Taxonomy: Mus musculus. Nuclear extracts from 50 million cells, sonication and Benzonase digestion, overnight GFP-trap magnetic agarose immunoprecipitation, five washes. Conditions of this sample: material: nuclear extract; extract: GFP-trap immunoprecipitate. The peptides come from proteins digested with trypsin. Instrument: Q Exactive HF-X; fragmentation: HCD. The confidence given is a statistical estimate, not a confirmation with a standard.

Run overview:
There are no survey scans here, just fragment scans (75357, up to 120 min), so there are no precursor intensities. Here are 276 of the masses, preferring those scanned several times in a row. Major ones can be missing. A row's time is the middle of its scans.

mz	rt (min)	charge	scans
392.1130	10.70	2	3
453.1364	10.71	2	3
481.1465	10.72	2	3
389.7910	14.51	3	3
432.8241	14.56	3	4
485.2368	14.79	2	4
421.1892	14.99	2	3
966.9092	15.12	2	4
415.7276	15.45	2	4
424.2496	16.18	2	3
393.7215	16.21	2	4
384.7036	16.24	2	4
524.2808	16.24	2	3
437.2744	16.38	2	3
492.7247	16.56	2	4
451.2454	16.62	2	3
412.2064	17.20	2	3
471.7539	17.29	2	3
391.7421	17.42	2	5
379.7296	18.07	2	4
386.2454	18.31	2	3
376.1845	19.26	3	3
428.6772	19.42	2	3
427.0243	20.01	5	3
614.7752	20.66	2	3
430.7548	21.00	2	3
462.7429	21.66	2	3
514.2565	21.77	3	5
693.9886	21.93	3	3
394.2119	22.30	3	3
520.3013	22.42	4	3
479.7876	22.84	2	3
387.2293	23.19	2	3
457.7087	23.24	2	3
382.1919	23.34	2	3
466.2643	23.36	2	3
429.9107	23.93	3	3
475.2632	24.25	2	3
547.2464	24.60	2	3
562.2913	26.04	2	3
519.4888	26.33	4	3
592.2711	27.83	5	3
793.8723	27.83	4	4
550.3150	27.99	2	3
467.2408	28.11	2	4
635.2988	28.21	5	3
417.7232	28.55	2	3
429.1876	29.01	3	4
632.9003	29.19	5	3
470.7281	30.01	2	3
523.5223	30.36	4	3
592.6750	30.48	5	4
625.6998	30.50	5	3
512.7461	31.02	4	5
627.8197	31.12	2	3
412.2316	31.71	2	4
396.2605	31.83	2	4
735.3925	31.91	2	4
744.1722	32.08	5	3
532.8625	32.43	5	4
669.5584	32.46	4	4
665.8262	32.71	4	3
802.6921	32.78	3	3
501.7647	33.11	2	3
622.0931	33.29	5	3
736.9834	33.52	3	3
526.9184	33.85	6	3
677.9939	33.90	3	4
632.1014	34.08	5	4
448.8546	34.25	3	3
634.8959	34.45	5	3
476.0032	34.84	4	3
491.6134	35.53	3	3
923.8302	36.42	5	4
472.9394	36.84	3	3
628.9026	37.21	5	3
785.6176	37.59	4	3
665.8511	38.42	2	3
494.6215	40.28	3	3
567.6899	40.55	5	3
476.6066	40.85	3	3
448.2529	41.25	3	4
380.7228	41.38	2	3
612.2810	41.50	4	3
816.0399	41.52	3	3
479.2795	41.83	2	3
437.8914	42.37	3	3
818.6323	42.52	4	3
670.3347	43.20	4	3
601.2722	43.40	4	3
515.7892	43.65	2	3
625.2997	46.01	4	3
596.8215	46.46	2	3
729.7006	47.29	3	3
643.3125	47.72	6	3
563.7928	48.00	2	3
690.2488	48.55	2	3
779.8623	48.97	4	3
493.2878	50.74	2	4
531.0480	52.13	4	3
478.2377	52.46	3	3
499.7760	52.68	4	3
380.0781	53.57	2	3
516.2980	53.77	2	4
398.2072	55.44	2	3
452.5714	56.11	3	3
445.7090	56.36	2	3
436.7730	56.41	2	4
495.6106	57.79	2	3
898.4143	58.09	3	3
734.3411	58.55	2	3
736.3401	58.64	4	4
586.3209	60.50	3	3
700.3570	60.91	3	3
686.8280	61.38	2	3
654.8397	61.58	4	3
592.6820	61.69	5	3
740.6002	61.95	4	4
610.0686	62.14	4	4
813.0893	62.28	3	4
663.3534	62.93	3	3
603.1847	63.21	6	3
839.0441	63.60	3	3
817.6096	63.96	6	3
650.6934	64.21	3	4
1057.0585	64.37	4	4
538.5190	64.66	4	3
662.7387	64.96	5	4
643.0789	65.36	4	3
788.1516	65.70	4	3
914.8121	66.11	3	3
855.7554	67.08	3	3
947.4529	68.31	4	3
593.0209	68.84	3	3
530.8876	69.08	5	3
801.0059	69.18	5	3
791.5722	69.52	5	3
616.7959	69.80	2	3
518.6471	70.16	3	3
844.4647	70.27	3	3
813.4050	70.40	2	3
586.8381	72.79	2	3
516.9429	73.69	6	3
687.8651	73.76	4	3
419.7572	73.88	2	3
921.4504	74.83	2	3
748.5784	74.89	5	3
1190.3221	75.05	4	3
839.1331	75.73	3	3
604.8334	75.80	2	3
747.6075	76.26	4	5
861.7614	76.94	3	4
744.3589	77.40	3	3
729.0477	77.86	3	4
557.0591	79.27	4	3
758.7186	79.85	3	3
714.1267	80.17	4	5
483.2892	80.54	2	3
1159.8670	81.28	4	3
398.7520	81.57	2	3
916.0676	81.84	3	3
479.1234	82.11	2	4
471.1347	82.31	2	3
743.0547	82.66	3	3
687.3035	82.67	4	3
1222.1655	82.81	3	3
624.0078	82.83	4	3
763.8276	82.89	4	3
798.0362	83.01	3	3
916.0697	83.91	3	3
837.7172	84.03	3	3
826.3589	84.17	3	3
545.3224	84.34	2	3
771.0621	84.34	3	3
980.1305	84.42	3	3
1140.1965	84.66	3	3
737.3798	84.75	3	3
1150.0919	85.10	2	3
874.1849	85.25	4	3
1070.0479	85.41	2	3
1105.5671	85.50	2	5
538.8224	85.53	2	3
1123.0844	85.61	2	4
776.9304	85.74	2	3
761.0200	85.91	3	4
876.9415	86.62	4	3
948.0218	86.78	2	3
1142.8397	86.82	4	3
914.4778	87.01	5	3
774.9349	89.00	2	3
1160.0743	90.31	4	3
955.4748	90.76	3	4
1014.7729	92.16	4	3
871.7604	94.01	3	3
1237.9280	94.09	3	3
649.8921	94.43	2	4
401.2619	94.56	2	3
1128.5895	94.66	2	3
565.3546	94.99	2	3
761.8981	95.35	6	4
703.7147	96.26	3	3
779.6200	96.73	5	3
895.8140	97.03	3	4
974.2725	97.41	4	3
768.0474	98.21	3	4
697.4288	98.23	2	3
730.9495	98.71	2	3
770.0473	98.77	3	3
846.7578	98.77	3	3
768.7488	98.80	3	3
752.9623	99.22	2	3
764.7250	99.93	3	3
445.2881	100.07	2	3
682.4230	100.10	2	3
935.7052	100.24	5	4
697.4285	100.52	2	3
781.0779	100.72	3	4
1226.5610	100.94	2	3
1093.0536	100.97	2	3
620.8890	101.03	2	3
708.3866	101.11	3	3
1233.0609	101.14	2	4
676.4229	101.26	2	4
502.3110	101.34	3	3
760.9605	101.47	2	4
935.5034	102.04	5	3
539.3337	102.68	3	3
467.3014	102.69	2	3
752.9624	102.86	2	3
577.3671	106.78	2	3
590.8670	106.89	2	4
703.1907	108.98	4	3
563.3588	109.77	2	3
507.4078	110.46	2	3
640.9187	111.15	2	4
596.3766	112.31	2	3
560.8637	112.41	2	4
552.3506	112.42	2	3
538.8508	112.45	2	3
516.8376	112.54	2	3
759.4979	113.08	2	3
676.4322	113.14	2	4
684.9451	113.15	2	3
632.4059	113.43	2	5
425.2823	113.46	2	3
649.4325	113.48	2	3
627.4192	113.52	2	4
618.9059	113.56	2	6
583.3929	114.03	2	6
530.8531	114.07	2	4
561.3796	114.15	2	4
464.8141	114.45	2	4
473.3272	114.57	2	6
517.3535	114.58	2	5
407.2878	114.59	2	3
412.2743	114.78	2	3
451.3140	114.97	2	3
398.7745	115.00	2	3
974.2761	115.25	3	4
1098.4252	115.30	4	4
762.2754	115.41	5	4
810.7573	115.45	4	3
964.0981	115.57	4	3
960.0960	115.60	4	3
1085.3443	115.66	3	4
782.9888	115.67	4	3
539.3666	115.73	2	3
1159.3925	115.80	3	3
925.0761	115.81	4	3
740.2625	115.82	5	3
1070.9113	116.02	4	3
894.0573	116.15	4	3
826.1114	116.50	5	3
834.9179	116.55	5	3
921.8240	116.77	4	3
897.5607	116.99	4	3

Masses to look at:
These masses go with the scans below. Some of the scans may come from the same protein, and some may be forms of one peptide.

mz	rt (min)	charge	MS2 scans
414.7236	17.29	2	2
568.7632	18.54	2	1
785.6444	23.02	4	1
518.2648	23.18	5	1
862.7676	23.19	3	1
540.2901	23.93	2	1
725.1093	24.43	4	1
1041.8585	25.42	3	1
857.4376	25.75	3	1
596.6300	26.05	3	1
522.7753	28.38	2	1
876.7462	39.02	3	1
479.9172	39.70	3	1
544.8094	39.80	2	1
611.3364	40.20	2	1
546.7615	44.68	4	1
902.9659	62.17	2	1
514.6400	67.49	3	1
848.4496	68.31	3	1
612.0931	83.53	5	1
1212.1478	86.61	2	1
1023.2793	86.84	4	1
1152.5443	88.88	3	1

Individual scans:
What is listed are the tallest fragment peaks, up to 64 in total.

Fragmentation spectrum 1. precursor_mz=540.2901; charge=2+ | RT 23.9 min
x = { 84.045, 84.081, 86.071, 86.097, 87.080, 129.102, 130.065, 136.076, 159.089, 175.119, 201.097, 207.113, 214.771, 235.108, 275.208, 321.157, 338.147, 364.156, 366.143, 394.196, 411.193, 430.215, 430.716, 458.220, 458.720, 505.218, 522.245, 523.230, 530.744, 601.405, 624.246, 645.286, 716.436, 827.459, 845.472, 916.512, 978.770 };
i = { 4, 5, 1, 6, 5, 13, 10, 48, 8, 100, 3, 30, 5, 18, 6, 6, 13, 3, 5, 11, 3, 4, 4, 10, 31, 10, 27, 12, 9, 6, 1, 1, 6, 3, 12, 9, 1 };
Interpreted peaks:
84.045	imm. E-18
84.081	imm. K-17
129.102	y1-18
136.076	imm. Y
207.113	a2
235.108	b2
275.208	y2
364.156	b3
458.720	b9-17^2
601.405	y6
716.436	y7
827.459	y8-18
845.472	y8
916.512	y9
Best match: YAEDVGAVKK
Est. probability: 99%
Competing matches: none
Source protein: Pre-mRNA-splicing factor CWC25 homolog (Cwc25, Q9DBF7)

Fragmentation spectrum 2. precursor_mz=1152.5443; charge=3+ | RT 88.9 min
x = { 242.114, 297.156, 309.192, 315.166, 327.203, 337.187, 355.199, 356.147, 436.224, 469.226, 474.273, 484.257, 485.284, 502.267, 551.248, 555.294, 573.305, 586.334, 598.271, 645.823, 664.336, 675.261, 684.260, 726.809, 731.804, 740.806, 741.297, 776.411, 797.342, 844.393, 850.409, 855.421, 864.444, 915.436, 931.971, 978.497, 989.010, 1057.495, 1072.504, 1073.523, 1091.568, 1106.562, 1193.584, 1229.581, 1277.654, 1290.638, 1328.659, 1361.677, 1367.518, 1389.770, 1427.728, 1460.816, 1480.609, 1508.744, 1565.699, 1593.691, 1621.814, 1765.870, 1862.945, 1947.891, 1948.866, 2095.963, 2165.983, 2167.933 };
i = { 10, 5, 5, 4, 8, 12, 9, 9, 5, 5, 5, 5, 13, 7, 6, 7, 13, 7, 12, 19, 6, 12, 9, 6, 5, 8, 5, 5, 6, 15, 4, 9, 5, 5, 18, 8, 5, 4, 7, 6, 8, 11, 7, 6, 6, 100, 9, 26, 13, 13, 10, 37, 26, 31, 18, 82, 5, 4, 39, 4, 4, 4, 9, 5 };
Interpreted peaks:
242.114	internal-PGS
297.156	internal-NSL-18
315.166	internal-NSL
355.199	internal-LPGS
436.224	y4
502.267	internal-PGSIF
551.248	y5
573.305	internal-PGSIFA
645.823	y13^2
664.336	y6
675.261	b13-18^2
684.260	b13^2
731.804	b14-18^2
740.806	b14^2
797.342	b15^2
864.444	y8
931.971	y19^2
978.497	y9
1106.562	y11
1193.584	y12
1290.638	y13
1361.677	y14
1367.518	b13
1480.609	b14
1508.744	y15
1565.699	a15
1593.691	b15
1621.814	y16
1765.870	y18
1862.945	y19
1947.891	b19
2165.983	b21
Best match: MEEREAGCSSETGLLPGSIFAPSGANSLLDMASK
Est. probability: 90%
Competing matches: none
Source protein: Pre-mRNA-splicing factor CWC25 homolog (Cwc25, Q9DBF7)

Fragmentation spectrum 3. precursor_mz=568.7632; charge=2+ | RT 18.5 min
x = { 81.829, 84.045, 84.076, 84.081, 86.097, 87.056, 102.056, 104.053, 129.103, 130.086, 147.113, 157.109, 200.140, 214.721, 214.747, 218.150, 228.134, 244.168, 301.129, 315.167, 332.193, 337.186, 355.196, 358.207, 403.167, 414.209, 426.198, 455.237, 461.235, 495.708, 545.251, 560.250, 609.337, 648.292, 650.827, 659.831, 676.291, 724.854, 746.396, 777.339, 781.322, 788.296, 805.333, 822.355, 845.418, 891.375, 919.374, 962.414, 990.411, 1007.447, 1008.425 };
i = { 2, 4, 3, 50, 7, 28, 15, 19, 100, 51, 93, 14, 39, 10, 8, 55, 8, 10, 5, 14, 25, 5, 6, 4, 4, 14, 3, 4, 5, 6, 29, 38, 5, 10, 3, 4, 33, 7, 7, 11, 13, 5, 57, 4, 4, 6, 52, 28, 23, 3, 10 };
Interpreted peaks:
84.045	imm. E-18
84.081	imm. K-17
87.056	imm. N
102.056	imm. E
104.053	imm. M
129.103	y1-18
130.086	y1-17
147.113	y1
200.140	y2-18
218.150	y2
315.167	y3-17
332.193	y3
403.167	b6^2
414.209	b3
461.235	y4
495.708	b8^2
545.251	b4
560.250	precursor-17^2
648.292	a5
676.291	b5
777.339	a6
805.333	b6
891.375	a7
919.374	b7
962.414	y8-18
990.411	b8
Best match: RQEMMENAK
Est. probability: 99%
Competing matches: none
Source protein: Pre-mRNA-splicing factor CWC25 homolog (Cwc25, Q9DBF7)

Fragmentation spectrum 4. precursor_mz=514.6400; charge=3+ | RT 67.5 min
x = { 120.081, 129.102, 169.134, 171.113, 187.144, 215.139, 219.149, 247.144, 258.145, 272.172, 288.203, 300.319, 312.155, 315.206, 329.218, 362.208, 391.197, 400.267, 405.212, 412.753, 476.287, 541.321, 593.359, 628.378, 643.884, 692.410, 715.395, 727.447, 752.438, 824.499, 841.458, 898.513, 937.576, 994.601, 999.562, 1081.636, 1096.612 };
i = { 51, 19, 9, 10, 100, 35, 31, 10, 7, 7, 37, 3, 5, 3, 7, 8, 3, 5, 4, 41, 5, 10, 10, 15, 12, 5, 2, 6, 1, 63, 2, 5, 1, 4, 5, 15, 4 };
Interpreted peaks:
120.081	imm. F
171.113	internal-GL
187.144	a2
215.139	b2
219.149	internal-FV-28
247.144	internal-FV
258.145	internal-SGL
272.172	y2
312.155	internal-PVD
362.208	b3
391.197	internal-FVSG
400.267	y3
412.753	y7^2
541.321	y10^2
628.378	y5
727.447	y6
824.499	y7
937.576	y8
994.601	y9
1081.636	y10
Best match: TLFVSGLPVDIKPR
Est. probability: 99%
Competing matches: none
Source protein: RNA-binding protein with multiple splicing 2 (Rbpms2, Q8VC52)

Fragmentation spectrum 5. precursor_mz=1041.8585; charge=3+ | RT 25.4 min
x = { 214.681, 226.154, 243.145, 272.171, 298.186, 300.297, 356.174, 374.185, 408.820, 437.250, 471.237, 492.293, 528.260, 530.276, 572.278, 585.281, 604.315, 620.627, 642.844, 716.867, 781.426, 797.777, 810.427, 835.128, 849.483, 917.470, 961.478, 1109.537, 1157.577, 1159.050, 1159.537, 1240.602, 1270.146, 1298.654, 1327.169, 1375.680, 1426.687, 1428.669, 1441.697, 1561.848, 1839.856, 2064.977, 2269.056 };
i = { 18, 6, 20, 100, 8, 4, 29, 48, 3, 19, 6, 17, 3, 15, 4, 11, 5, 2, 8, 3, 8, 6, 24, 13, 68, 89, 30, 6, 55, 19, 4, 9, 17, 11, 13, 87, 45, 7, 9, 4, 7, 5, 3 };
Interpreted peaks:
226.154	internal-PK
243.145	b3
272.171	y2
356.174	b4-18
374.185	b4
437.250	internal-PGGPK
471.237	b5
528.260	b6
530.276	y10^2
572.278	y6
585.281	b7
642.844	y12^2
810.427	b9
1157.577	y25^2
1270.146	y27^2
1298.654	y28^2
1327.169	y29^2
1375.680	y30^2
1426.687	b32^2
Best match: GGKMPGGPKPGGGPGMGAPGGHPKPPHRGGGEPR
Est. probability: 90%
Competing matches: none
Source protein: Splicing factor, proline- and glutamine-rich (Sfpq, Q8VIJ6)

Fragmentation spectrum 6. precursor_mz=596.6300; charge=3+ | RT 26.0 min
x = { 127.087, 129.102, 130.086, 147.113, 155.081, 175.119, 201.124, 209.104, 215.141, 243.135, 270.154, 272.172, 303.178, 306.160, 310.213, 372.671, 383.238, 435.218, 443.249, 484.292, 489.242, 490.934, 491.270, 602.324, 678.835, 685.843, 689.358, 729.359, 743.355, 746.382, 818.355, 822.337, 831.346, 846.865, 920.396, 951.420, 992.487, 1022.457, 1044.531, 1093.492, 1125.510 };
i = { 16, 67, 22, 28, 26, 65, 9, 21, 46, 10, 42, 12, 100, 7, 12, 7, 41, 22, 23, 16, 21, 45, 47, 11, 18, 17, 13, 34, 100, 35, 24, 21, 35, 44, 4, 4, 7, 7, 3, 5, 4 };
Interpreted peaks:
175.119	y1
303.178	y2
372.671	b6^2
489.242	y4
490.934	y13^3
491.270	y13^3 isotope
602.324	y5
678.835	b13^2
689.358	y6
729.359	y7-17
743.355	b14^2
746.382	y7
Best match: DSDRNRGLQGSLGEQR
Est. probability: 99%
Competing matches: none
Source protein: Pre-mRNA-splicing factor CWC25 homolog (Cwc25, Q9DBF7)

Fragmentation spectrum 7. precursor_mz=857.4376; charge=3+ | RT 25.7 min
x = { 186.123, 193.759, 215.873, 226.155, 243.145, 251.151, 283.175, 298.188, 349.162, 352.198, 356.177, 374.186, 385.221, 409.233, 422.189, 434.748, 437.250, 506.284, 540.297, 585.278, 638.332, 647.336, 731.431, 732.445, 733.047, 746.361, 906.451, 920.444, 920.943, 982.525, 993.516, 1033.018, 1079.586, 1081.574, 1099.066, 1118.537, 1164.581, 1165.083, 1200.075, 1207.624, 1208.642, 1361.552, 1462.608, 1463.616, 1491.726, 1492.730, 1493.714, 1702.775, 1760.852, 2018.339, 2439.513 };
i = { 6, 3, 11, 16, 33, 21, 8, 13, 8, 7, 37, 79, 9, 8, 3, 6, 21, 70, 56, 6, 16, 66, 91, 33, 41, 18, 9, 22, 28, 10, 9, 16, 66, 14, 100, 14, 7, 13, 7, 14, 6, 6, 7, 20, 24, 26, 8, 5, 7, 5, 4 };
Compared with scan 5, the neutral mass is about 553.26 Da lighter. The peaks in common include that scan's b3, b4 and b7. Shifted by that mass, divided by the ion's charge: scan 5's y27^2 to 993.516 (y21^2 here), y30^2 to 1099.066 (y24^2 here).
Interpreted peaks:
186.123	internal-GK
226.155	internal-PK
243.145	b3
283.175	internal-GPK
349.162	internal-PGGH
356.177	b4-18
374.186	b4
409.233	y3
434.748	y7^2
437.250	internal-PGGPK
506.284	y4
540.297	y10^2
585.278	b7
731.431	y6
746.361	b18^2
920.444	b22^2
920.943	b22^2 isotope
982.525	y9
993.516	y21^2
1033.018	b24^2
1079.586	y10
1099.066	y24^2
1164.581	y25^2
1165.083	y25^2 isotope
1207.624	y12
1491.726	b18
1492.730	b18 isotope
1760.852	y19
Best match: GGKMPGGPKPGGGPGMGAPGGHPKPPHR
Est. probability: 90%
Competing matches: none
Source protein: Splicing factor, proline- and glutamine-rich (Sfpq, Q8VIJ6)

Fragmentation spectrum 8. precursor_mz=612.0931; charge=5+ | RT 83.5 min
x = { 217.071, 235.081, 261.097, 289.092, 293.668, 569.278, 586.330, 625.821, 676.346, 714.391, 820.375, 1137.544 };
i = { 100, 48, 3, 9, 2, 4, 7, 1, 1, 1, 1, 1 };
Interpreted peaks: -
Best match: unidentified

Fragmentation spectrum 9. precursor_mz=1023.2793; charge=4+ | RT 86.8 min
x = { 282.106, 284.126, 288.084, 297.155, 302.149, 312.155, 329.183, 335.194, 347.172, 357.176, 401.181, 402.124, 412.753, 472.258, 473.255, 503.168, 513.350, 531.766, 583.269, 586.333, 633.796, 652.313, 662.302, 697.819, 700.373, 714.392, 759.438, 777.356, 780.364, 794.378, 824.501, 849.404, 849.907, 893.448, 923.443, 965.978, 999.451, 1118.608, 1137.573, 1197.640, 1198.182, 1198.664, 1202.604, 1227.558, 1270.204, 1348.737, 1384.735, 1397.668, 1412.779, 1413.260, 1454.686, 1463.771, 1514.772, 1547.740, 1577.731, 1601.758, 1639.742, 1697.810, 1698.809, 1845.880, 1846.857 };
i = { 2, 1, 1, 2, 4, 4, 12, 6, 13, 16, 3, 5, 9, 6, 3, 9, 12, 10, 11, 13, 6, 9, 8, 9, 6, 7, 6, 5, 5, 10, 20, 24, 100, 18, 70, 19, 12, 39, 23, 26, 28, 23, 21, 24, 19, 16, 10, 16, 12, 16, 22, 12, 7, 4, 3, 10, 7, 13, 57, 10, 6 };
Interpreted peaks:
329.183	a3
357.176	b3
412.753	y7^2
513.350	y4
531.766	b9^2
583.269	b10^2
633.796	b11^2
662.302	b12^2
697.819	b13^2
824.501	y7
1202.604	y34^3
1348.737	y25^2
1412.779	y27^2
1514.772	y29^2
Best match: [+42.0106]-SNLKPDVEHCTGAGTGSPLEEEVRTLFVSGLPVDIKPR
Est. probability: 60%
Competing matches: none
Source protein: RNA-binding protein with multiple splicing 2 (Rbpms2, Q8VC52), if the peptide is right
Probably mixed in: AQFPFGGLLDSMQTSETSK, charge 2, m/z 1022.49; its peaks: y3 335.194, b3 347.172, y6 652.313, y16 1697.810

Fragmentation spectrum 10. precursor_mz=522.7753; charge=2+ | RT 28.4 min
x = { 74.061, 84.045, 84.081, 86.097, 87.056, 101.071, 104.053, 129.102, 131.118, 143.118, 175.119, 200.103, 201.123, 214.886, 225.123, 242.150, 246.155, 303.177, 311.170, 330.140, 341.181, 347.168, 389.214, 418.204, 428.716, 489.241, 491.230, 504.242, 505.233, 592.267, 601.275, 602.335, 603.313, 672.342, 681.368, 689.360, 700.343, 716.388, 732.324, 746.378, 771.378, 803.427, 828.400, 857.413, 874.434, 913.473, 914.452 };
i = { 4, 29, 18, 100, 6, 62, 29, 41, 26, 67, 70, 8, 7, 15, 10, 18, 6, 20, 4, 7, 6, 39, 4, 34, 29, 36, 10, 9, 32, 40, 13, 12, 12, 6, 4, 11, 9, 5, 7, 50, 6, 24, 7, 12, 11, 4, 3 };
Compared with scan 6, this peptide measures about 743.33 Da lighter. Shared peaks include that scan's y1, y2, y4, y6 and y7.
Interpreted peaks:
84.045	imm. E-18
86.097	imm. L/I
101.071	imm. Q
143.118	a2
175.119	y1
201.123	internal-SL
303.177	y2
428.716	y8-18^2
489.241	y4
689.360	y6
746.378	y7
857.413	y8-17
874.434	y8
Best match: GLQGSLGEQR
Est. probability: 99%
Competing matches: none
Source protein: Pre-mRNA-splicing factor CWC25 homolog (Cwc25, Q9DBF7)
Probably mixed in: LQSIVDNQK, charge 2, m/z 522.79; its peaks: b2 242.150, y3 389.214, y4 504.242, y5 603.313, y7 803.427

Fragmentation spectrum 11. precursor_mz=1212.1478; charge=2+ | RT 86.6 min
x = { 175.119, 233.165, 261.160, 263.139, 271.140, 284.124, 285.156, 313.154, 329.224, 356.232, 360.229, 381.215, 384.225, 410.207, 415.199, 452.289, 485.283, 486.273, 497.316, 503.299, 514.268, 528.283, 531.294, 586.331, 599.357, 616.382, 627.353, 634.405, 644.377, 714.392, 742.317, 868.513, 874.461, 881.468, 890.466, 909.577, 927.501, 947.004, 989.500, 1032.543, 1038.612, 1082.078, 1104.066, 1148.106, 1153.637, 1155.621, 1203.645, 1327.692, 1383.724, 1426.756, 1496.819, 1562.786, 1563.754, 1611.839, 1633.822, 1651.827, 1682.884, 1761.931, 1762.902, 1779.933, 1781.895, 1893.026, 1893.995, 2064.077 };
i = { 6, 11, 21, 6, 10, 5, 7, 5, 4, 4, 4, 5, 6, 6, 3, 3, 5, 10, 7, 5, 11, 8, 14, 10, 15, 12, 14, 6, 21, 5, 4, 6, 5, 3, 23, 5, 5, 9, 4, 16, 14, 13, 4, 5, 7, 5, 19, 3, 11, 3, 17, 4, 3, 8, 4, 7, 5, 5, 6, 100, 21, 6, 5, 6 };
Interpreted peaks:
233.165	a2
261.160	b2
271.140	internal-VGN
284.124	internal-PAD
285.156	internal-GNL
360.229	b3
384.225	internal-VGNL
503.299	a5
514.268	b5-17
531.294	b5
616.382	a6
627.353	b6-17
634.405	y5
644.377	b6
881.468	y15-18^2
890.466	y15^2
909.577	y7
927.501	b9
947.004	y16^2
1032.543	y18^2
1038.612	y8
1082.078	y19^2
1153.637	y9
1155.621	y20^2
1203.645	precursor-17^2
1383.724	y11
1496.819	y12
1611.839	y13
1682.884	y14
1761.931	y15-18
1762.902	y15-17
1779.933	y15
1893.026	y16
2064.077	y18
Best match: LFVGNLPADITEDEFKRLFAK
Est. probability: 99%
Competing matches: none
Source protein: Splicing factor, proline- and glutamine-rich (Sfpq, Q8VIJ6)

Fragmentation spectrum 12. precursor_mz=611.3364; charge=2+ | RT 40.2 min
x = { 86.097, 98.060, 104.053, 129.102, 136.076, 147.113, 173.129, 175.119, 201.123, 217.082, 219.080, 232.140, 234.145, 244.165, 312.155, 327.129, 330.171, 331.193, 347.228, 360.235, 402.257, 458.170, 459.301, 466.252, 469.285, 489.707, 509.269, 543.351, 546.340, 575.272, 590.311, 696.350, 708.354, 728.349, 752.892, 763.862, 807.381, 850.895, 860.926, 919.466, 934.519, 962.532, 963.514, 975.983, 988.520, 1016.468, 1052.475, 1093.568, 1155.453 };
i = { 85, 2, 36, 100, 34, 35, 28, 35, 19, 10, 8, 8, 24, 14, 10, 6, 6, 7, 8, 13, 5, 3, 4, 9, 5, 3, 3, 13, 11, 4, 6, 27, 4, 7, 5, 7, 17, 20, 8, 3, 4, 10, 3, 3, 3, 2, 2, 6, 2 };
Interpreted peaks:
86.097	imm. L/I
104.053	imm. M
129.102	y1-18
147.113	y1
234.145	y2
347.228	y3
543.351	y5
962.532	y9
988.520	b9
1093.568	y10
Best match: KMANSFPVLSK
Est. probability: 99%
Competing matches: none
Source protein: Pre-mRNA-splicing factor CWC25 homolog (Cwc25, Q9DBF7)

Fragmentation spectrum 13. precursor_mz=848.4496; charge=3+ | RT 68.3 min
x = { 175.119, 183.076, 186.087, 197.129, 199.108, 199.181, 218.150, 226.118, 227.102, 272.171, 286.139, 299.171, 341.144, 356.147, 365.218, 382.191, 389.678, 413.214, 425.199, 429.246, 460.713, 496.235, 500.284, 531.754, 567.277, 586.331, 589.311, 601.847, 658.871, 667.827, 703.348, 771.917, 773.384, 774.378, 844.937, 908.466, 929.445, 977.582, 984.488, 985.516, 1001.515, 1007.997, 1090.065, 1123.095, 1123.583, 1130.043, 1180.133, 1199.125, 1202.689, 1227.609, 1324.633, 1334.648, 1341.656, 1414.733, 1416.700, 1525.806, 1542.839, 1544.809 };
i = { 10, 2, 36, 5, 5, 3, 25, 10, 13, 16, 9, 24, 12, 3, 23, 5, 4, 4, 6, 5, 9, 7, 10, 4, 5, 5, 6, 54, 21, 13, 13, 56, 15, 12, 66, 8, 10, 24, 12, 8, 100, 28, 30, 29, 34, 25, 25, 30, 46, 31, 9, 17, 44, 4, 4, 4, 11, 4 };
Interpreted peaks:
186.087	b2
199.108	internal-PE-28
218.150	y2
226.118	internal-PQ
227.102	internal-PE
299.171	b3
341.144	internal-PEN
365.218	y3
413.214	b4
601.847	y10^2
658.871	y11^2
771.917	y13^2
977.582	y8
984.488	b9-17
1001.515	b9
1090.065	b19^2
1123.095	y19^2
1199.125	b21^2
1202.689	y10
1227.609	b11
1324.633	b12-17
1341.656	b12
1525.806	y13-17
1542.839	y13
Best match: NALNGIRFDPENPQTLRLEFAK
Est. probability: 90%
Competing matches: none
Source protein: RNA-binding protein with multiple splicing 2 (Rbpms2, Q8VC52)

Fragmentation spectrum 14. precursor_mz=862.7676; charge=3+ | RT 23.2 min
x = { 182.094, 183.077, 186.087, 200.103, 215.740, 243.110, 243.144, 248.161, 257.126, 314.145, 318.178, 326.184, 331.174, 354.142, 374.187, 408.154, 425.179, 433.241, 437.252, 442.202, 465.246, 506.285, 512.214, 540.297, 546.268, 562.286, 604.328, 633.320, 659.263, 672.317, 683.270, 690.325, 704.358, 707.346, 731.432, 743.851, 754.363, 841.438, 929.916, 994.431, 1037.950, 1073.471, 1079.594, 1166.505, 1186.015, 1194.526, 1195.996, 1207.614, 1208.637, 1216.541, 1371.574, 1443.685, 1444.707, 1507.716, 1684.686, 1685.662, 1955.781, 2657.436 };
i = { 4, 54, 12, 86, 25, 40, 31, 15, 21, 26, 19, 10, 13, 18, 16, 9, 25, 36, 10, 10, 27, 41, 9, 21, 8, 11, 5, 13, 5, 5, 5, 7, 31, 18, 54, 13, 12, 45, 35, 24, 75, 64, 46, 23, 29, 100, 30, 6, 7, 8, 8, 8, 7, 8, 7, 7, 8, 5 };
Compared with scan 7, the neutral mass is about 15.99 Da heavier. The peaks in common include scan 7's b3, b4, y4, y6, y10 and y10^2. Shifted by that mass, divided by the ion's charge: scan 7's b18 to 1507.716, b18^2 to 754.363.
Interpreted peaks:
243.144	b3
374.187	b4
506.285	y4
540.297	y10^2
604.328	y12^2
731.432	y6
754.363	b18^2
841.438	precursor-64^3
1079.594	y10
1507.716	b18
Best match: GGKMPGGPKPGGGPGM[+15.9949]GAPGGHPKPPHR
Est. probability: 55%
Competing matches: none
Source protein: Splicing factor, proline- and glutamine-rich (Sfpq, Q8VIJ6), if the peptide is right

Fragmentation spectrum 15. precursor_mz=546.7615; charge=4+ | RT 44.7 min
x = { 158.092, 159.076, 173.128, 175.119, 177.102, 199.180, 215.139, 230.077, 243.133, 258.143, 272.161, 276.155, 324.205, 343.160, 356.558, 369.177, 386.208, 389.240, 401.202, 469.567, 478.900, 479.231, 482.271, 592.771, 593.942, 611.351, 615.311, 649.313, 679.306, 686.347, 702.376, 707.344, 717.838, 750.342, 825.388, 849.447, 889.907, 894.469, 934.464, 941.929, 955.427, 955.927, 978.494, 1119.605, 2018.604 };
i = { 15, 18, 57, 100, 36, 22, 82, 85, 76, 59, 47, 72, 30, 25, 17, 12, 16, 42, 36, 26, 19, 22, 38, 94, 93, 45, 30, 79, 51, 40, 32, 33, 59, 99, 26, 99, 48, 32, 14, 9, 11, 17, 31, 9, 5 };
Interpreted peaks:
258.143	y2-17
478.900	b11^3
479.231	b11^3 isotope
592.771	b9^2
649.313	b10^2
717.838	b11^2
750.342	y6
825.388	b13^2
889.907	b14^2
955.427	b15^2
955.927	b15^2 isotope
Best match: [-17.0265]-QEELRRMEELHSQEMQK
Est. probability: 90%
Competing matches: none
Source protein: Splicing factor, proline- and glutamine-rich (Sfpq, Q8VIJ6)

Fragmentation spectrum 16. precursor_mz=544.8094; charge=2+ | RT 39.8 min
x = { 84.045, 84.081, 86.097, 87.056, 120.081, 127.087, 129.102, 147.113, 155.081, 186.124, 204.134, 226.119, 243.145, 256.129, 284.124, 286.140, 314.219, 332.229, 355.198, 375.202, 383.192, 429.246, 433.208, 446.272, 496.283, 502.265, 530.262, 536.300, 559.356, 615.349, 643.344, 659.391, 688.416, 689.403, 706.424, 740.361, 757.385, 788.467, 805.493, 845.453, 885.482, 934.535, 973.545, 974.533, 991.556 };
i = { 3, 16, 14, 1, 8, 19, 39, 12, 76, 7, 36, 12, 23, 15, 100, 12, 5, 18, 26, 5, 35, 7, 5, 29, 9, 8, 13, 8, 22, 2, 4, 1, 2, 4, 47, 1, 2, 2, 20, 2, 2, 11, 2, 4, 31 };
Interpreted peaks:
84.045	imm. E-18
84.081	imm. K-17
86.097	imm. L/I
87.056	imm. N
120.081	imm. F
127.087	a2
129.102	y1-18
147.113	y1
155.081	b2
186.124	y2-18
204.134	y2
243.145	internal-NK
256.129	a3
284.124	b3
286.140	internal-GEV
314.219	y3-18
332.229	y3
355.198	a4
375.202	internal-FIN
383.192	b4
429.246	y4-17
433.208	internal-GEVF
446.272	y4
496.283	y9^2
502.265	a5
530.262	b5
536.300	precursor-17^2
559.356	y5
615.349	a6
643.344	b6
689.403	y6-17
706.424	y6
740.361	b7-17
757.385	b7
788.467	y7-17
805.493	y7
885.482	b8
934.535	y8
973.545	y9-18
974.533	y9-17
991.556	y9
Best match: PGEVFINKGK
Est. probability: 99%
Competing matches: none
Source protein: Splicing factor, proline- and glutamine-rich (Sfpq, Q8VIJ6)

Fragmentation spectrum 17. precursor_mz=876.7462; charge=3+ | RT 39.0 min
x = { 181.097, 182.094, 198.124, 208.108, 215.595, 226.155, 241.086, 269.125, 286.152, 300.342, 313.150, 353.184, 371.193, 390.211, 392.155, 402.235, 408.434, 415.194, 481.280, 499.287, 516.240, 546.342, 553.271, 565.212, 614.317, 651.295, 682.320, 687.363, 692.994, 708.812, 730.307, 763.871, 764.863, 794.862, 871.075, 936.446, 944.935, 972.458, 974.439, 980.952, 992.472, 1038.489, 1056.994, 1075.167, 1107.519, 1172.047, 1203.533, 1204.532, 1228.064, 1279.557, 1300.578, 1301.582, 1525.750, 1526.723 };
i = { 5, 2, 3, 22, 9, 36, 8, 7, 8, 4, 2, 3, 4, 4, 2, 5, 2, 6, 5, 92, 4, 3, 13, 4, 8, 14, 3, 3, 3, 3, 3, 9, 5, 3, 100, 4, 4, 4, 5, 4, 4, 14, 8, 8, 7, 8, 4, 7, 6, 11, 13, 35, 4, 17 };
Interpreted peaks:
269.125	b2-17
286.152	b2
390.211	y3
415.194	b3
516.240	b4
553.271	y4
682.320	y5
708.812	y11^2
871.075	precursor-17^3
974.439	y7
1038.489	b17^2
1056.994	y17^2
1107.519	y18^2
1172.047	y19^2
1204.532	y9-18
1279.557	y10
Best match: ERETPPRFAQHGTFEYEYSQR
Est. probability: 90%
Competing matches: none
Source protein: Splicing factor, proline- and glutamine-rich (Sfpq, Q8VIJ6)

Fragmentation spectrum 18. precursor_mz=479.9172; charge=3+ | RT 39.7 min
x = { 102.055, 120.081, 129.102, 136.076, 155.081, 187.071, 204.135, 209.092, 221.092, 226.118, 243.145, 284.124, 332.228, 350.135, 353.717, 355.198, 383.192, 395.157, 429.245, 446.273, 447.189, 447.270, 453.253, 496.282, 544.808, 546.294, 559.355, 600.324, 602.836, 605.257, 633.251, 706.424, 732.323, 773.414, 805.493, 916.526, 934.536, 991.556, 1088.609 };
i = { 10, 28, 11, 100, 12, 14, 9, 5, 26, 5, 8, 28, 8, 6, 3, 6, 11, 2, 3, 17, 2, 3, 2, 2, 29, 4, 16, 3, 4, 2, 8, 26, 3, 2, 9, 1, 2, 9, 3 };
Relative to scan 16, this peptide measures about 349.13 Da heavier. Shared peaks include that scan's y3, y4, y5, y6, y7, y8, y9 and y9^2. Shifted by that mass: scan 16's b3 to 633.251 (b6 here), b4 to 732.323 (b7 here).
Interpreted peaks:
102.055	imm. E
120.081	imm. F
129.102	y1-18
136.076	imm. Y
155.081	internal-PG
187.071	internal-GE
204.135	y2
221.092	b2
243.145	internal-NK
284.124	internal-GEP
332.228	y3
350.135	b3
353.717	y6^2
383.192	internal-PGEV
429.245	y4-17
446.273	y4
447.189	b4
496.282	y9^2
544.808	y10^2
559.355	y5
600.324	y11-18^2
605.257	a6
633.251	b6
706.424	y6
732.323	b7
805.493	y7
916.526	y8-18
934.536	y8
991.556	y9
1088.609	y10
Best match: YGEPGEVFINKGK
Est. probability: 99%
Competing matches: none
Source protein: Splicing factor, proline- and glutamine-rich (Sfpq, Q8VIJ6)

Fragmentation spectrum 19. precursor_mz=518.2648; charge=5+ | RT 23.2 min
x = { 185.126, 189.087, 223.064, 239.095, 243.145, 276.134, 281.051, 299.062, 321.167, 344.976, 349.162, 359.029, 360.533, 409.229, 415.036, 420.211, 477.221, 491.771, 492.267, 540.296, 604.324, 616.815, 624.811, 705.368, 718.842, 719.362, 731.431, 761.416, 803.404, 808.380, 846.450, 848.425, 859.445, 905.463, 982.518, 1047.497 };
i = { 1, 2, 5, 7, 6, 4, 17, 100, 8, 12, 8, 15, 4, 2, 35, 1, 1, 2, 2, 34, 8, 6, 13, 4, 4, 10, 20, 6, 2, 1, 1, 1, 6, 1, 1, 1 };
Interpreted peaks:
243.145	b3
349.162	internal-PGGH
360.533	y10^3
409.229	y3
491.771	y9^2
540.296	y10^2
604.324	y12^2
624.811	b15^2
718.842	b17^2
731.431	y6
905.463	b10-18
Best match: GGKM[+15.9949]PGGPKPGGGPGMGAPGGHPKPPHR picked at isotope +1
Est. probability: 35%
Competing matches: GGKMP[+15.9949]GGPKPGGGPGMGAPGGHPKPPHR picked at isotope +1 (confidence 15%); GGKMPGGPKP[+15.9949]GGGPGMGAPGGHPKPPHR picked at isotope +1 (confidence 15%); GGKMPGGPKPGGGPGM[+15.9949]GAPGGHPKPPHR picked at isotope +1 (confidence 10%)
The peaks do not settle the modification site.
Source protein: Splicing factor, proline- and glutamine-rich (Sfpq, Q8VIJ6), if the peptide is right

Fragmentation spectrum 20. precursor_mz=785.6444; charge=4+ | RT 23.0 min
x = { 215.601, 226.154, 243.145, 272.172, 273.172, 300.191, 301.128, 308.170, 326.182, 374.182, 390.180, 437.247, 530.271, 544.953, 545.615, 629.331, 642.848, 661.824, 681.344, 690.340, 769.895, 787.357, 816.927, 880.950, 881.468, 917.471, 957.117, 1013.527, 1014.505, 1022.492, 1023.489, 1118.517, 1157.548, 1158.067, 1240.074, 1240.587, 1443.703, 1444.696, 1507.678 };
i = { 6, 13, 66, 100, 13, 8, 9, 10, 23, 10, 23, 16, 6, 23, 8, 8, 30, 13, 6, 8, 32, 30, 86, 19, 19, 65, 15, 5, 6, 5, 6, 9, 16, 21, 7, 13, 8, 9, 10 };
Interpreted peaks:
226.154	internal-PK
243.145	b3
272.172	y2
326.182	b4-64
390.180	b4
437.247	internal-PGGPK
530.271	y10^2
544.953	y16^3
642.848	y12^2
690.340	b16^2
816.927	y16^2
880.950	y18^2
917.471	y30^3
1014.505	y21-18^2
Best match: GGKM[+15.9949]PGGPKPGGGPGMGAPGGHPKPPHRGGGEPR
Est. probability: 40%
Competing matches: GGKMPGGPKPGGGPGM[+15.9949]GAPGGHPKPPHRGGGEPR (confidence 20%)
The peaks do not settle the modification site.
Source protein: Splicing factor, proline- and glutamine-rich (Sfpq, Q8VIJ6), if the peptide is right

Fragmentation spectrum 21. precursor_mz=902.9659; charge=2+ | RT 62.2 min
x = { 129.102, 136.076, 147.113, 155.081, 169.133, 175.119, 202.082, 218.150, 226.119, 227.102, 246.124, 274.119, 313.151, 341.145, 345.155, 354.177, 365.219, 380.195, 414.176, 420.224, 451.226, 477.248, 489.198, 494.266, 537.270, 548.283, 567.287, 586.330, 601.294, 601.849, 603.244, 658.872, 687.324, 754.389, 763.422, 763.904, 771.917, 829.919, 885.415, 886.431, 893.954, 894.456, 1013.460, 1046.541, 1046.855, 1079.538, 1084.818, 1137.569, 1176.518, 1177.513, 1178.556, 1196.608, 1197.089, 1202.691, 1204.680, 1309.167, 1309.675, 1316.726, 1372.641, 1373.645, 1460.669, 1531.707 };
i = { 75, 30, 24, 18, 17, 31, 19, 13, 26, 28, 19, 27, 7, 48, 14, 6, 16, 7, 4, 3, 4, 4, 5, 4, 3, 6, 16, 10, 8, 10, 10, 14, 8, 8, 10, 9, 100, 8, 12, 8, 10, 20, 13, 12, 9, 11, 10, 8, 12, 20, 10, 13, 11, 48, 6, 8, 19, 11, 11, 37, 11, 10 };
Compared with scan 13, this peptide measures about 738.41 Da lighter. Shared peaks include that scan's y2, y3, y10, y10^2, y11^2 and y13^2. Moved by the same mass, divided by the ion's charge: that scan's b11 to 489.198 (b4 here), b12 to 603.244 (b5 here), b21^2 to 829.919 (b14^2 here).
Interpreted peaks:
129.102	y1-18
147.113	y1
218.150	y2
341.145	internal-PEN
365.219	y3
489.198	b4
494.266	y4
601.849	y10^2
603.244	b5
658.872	y11^2
771.917	y13^2
829.919	b14^2
893.954	precursor-18^2
894.456	precursor-17^2
1202.691	y10
1316.726	y11
Best match: FDPENPQTLRLEFAK
Est. probability: 99%
Competing matches: none
Source protein: RNA-binding protein with multiple splicing 2 (Rbpms2, Q8VC52)
Probably mixed in: SWASPVYTETDGTFSR, charge 2, m/z 902.41; its peaks: y1 175.119, b2 274.119, b3 345.155, y5 567.287, y9 1013.460, y10 1176.518, y12 1372.641

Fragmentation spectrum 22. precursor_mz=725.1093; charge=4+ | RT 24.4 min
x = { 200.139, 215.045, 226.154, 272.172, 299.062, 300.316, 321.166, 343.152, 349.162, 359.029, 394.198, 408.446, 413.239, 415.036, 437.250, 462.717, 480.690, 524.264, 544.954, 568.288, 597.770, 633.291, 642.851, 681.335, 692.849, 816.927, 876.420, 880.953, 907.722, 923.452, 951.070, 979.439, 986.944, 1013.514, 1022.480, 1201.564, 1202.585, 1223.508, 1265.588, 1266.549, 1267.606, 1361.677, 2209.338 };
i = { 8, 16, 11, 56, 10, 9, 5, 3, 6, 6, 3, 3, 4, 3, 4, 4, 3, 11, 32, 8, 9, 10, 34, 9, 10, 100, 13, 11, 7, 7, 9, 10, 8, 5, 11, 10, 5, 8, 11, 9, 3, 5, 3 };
Interpreted peaks:
226.154	internal-PK
272.172	y2
349.162	internal-PGGH
437.250	internal-PGGPK
544.954	y16^3
568.288	b6
597.770	b14^2
633.291	b15^2
642.851	y12^2
816.927	y16^2
880.953	y18^2
1265.588	b15
Best match: MPGGPKPGGGPGM[+15.9949]GAPGGHPKPPHRGGGEPR
Est. probability: 35%
Competing matches: M[+15.9949]PGGPKPGGGPGMGAPGGHPKPPHRGGGEPR (confidence 20%)
The peaks do not settle the modification site.
Source protein: Splicing factor, proline- and glutamine-rich (Sfpq, Q8VIJ6), if the peptide is right

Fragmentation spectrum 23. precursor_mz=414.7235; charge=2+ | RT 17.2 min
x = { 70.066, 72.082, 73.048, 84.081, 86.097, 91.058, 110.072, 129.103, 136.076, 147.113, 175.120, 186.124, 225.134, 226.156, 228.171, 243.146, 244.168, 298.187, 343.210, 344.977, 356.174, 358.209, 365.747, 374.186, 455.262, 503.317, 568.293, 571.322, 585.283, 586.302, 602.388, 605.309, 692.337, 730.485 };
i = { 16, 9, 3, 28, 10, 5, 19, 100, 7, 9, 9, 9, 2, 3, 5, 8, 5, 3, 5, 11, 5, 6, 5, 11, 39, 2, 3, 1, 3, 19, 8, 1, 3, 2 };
Against scan 7, the neutral mass is about 1741.86 Da lighter. Recurring here: scan 7's b3, b4 and b7.
Interpreted peaks:
70.066	imm. P
84.081	imm. K-17
129.103	y1-18
147.113	y1
225.134	b3-18
226.156	y2-18
243.146	b3
244.168	y2
356.174	b4-18
358.209	y4
374.186	b4
455.262	y5
585.283	b7
586.302	y6
Best match: GGKMPGGPK
Est. probability: 99%
Competing matches: none
Source protein: Splicing factor, proline- and glutamine-rich (Sfpq, Q8VIJ6)

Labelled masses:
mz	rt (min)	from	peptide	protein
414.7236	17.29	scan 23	GGKMPGGPK	Sfpq
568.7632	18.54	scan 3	RQEMMENAK	Cwc25
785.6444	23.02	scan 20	GGKM[+15.9949]PGGPKPGGGPGMGAPGGHPKPPHRGGGEPR (only a guess)	Sfpq, if the peptide is right
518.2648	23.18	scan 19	GGKM[+15.9949]PGGPKPGGGPGMGAPGGHPKPPHR picked at isotope +1 (only a guess)	Sfpq, if the peptide is right
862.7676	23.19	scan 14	GGKMPGGPKPGGGPGM[+15.9949]GAPGGHPKPPHR (uncertain)	Sfpq, if the peptide is right
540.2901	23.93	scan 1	YAEDVGAVKK	Cwc25
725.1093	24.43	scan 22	MPGGPKPGGGPGM[+15.9949]GAPGGHPKPPHRGGGEPR (only a guess)	Sfpq, if the peptide is right
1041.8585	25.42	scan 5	GGKMPGGPKPGGGPGMGAPGGHPKPPHRGGGEPR	Sfpq
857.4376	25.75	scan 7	GGKMPGGPKPGGGPGMGAPGGHPKPPHR	Sfpq
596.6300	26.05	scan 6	DSDRNRGLQGSLGEQR	Cwc25
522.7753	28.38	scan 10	GLQGSLGEQR	Cwc25
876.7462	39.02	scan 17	ERETPPRFAQHGTFEYEYSQR	Sfpq
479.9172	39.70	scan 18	YGEPGEVFINKGK	Sfpq
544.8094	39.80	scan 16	PGEVFINKGK	Sfpq
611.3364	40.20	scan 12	KMANSFPVLSK	Cwc25
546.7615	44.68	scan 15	[-17.0265]-QEELRRMEELHSQEMQK	Sfpq
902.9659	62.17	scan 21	FDPENPQTLRLEFAK	Rbpms2
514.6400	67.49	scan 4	TLFVSGLPVDIKPR	Rbpms2
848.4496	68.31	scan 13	NALNGIRFDPENPQTLRLEFAK	Rbpms2
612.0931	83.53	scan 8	unknown	-
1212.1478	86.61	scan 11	LFVGNLPADITEDEFKRLFAK	Sfpq
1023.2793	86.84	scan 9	[+42.0106]-SNLKPDVEHCTGAGTGSPLEEEVRTLFVSGLPVDIKPR (uncertain)	Rbpms2, if the peptide is right
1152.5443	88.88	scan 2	MEEREAGCSSETGLLPGSIFAPSGANSLLDMASK	Cwc25

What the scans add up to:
- Scans 1, 2, 3, 6, 10 and 12: 6 peptides of Pre-mRNA-splicing factor CWC25 homolog (Cwc25, Q9DBF7). These scans cover residues 56-65, 100-133, 213-223, 233-248 and 336-344 of its 416 residues.
- Scans 4, 13 and 21: 3 peptides of RNA-binding protein with multiple splicing 2 (Rbpms2, Q8VC52). These scans cover residues 26-39 and 80-101 of its 206 residues. Scan 9 may belong here too.
- Scans 5, 7, 11, 15, 16, 17, 18 and 23: 8 peptides of Splicing factor, proline- and glutamine-rich (Sfpq, Q8VIJ6). These scans cover residues 201-234, 291-324, 465-485 and 535-551 of its 699 residues. Scans 14, 19, 20 and 22 may belong here too.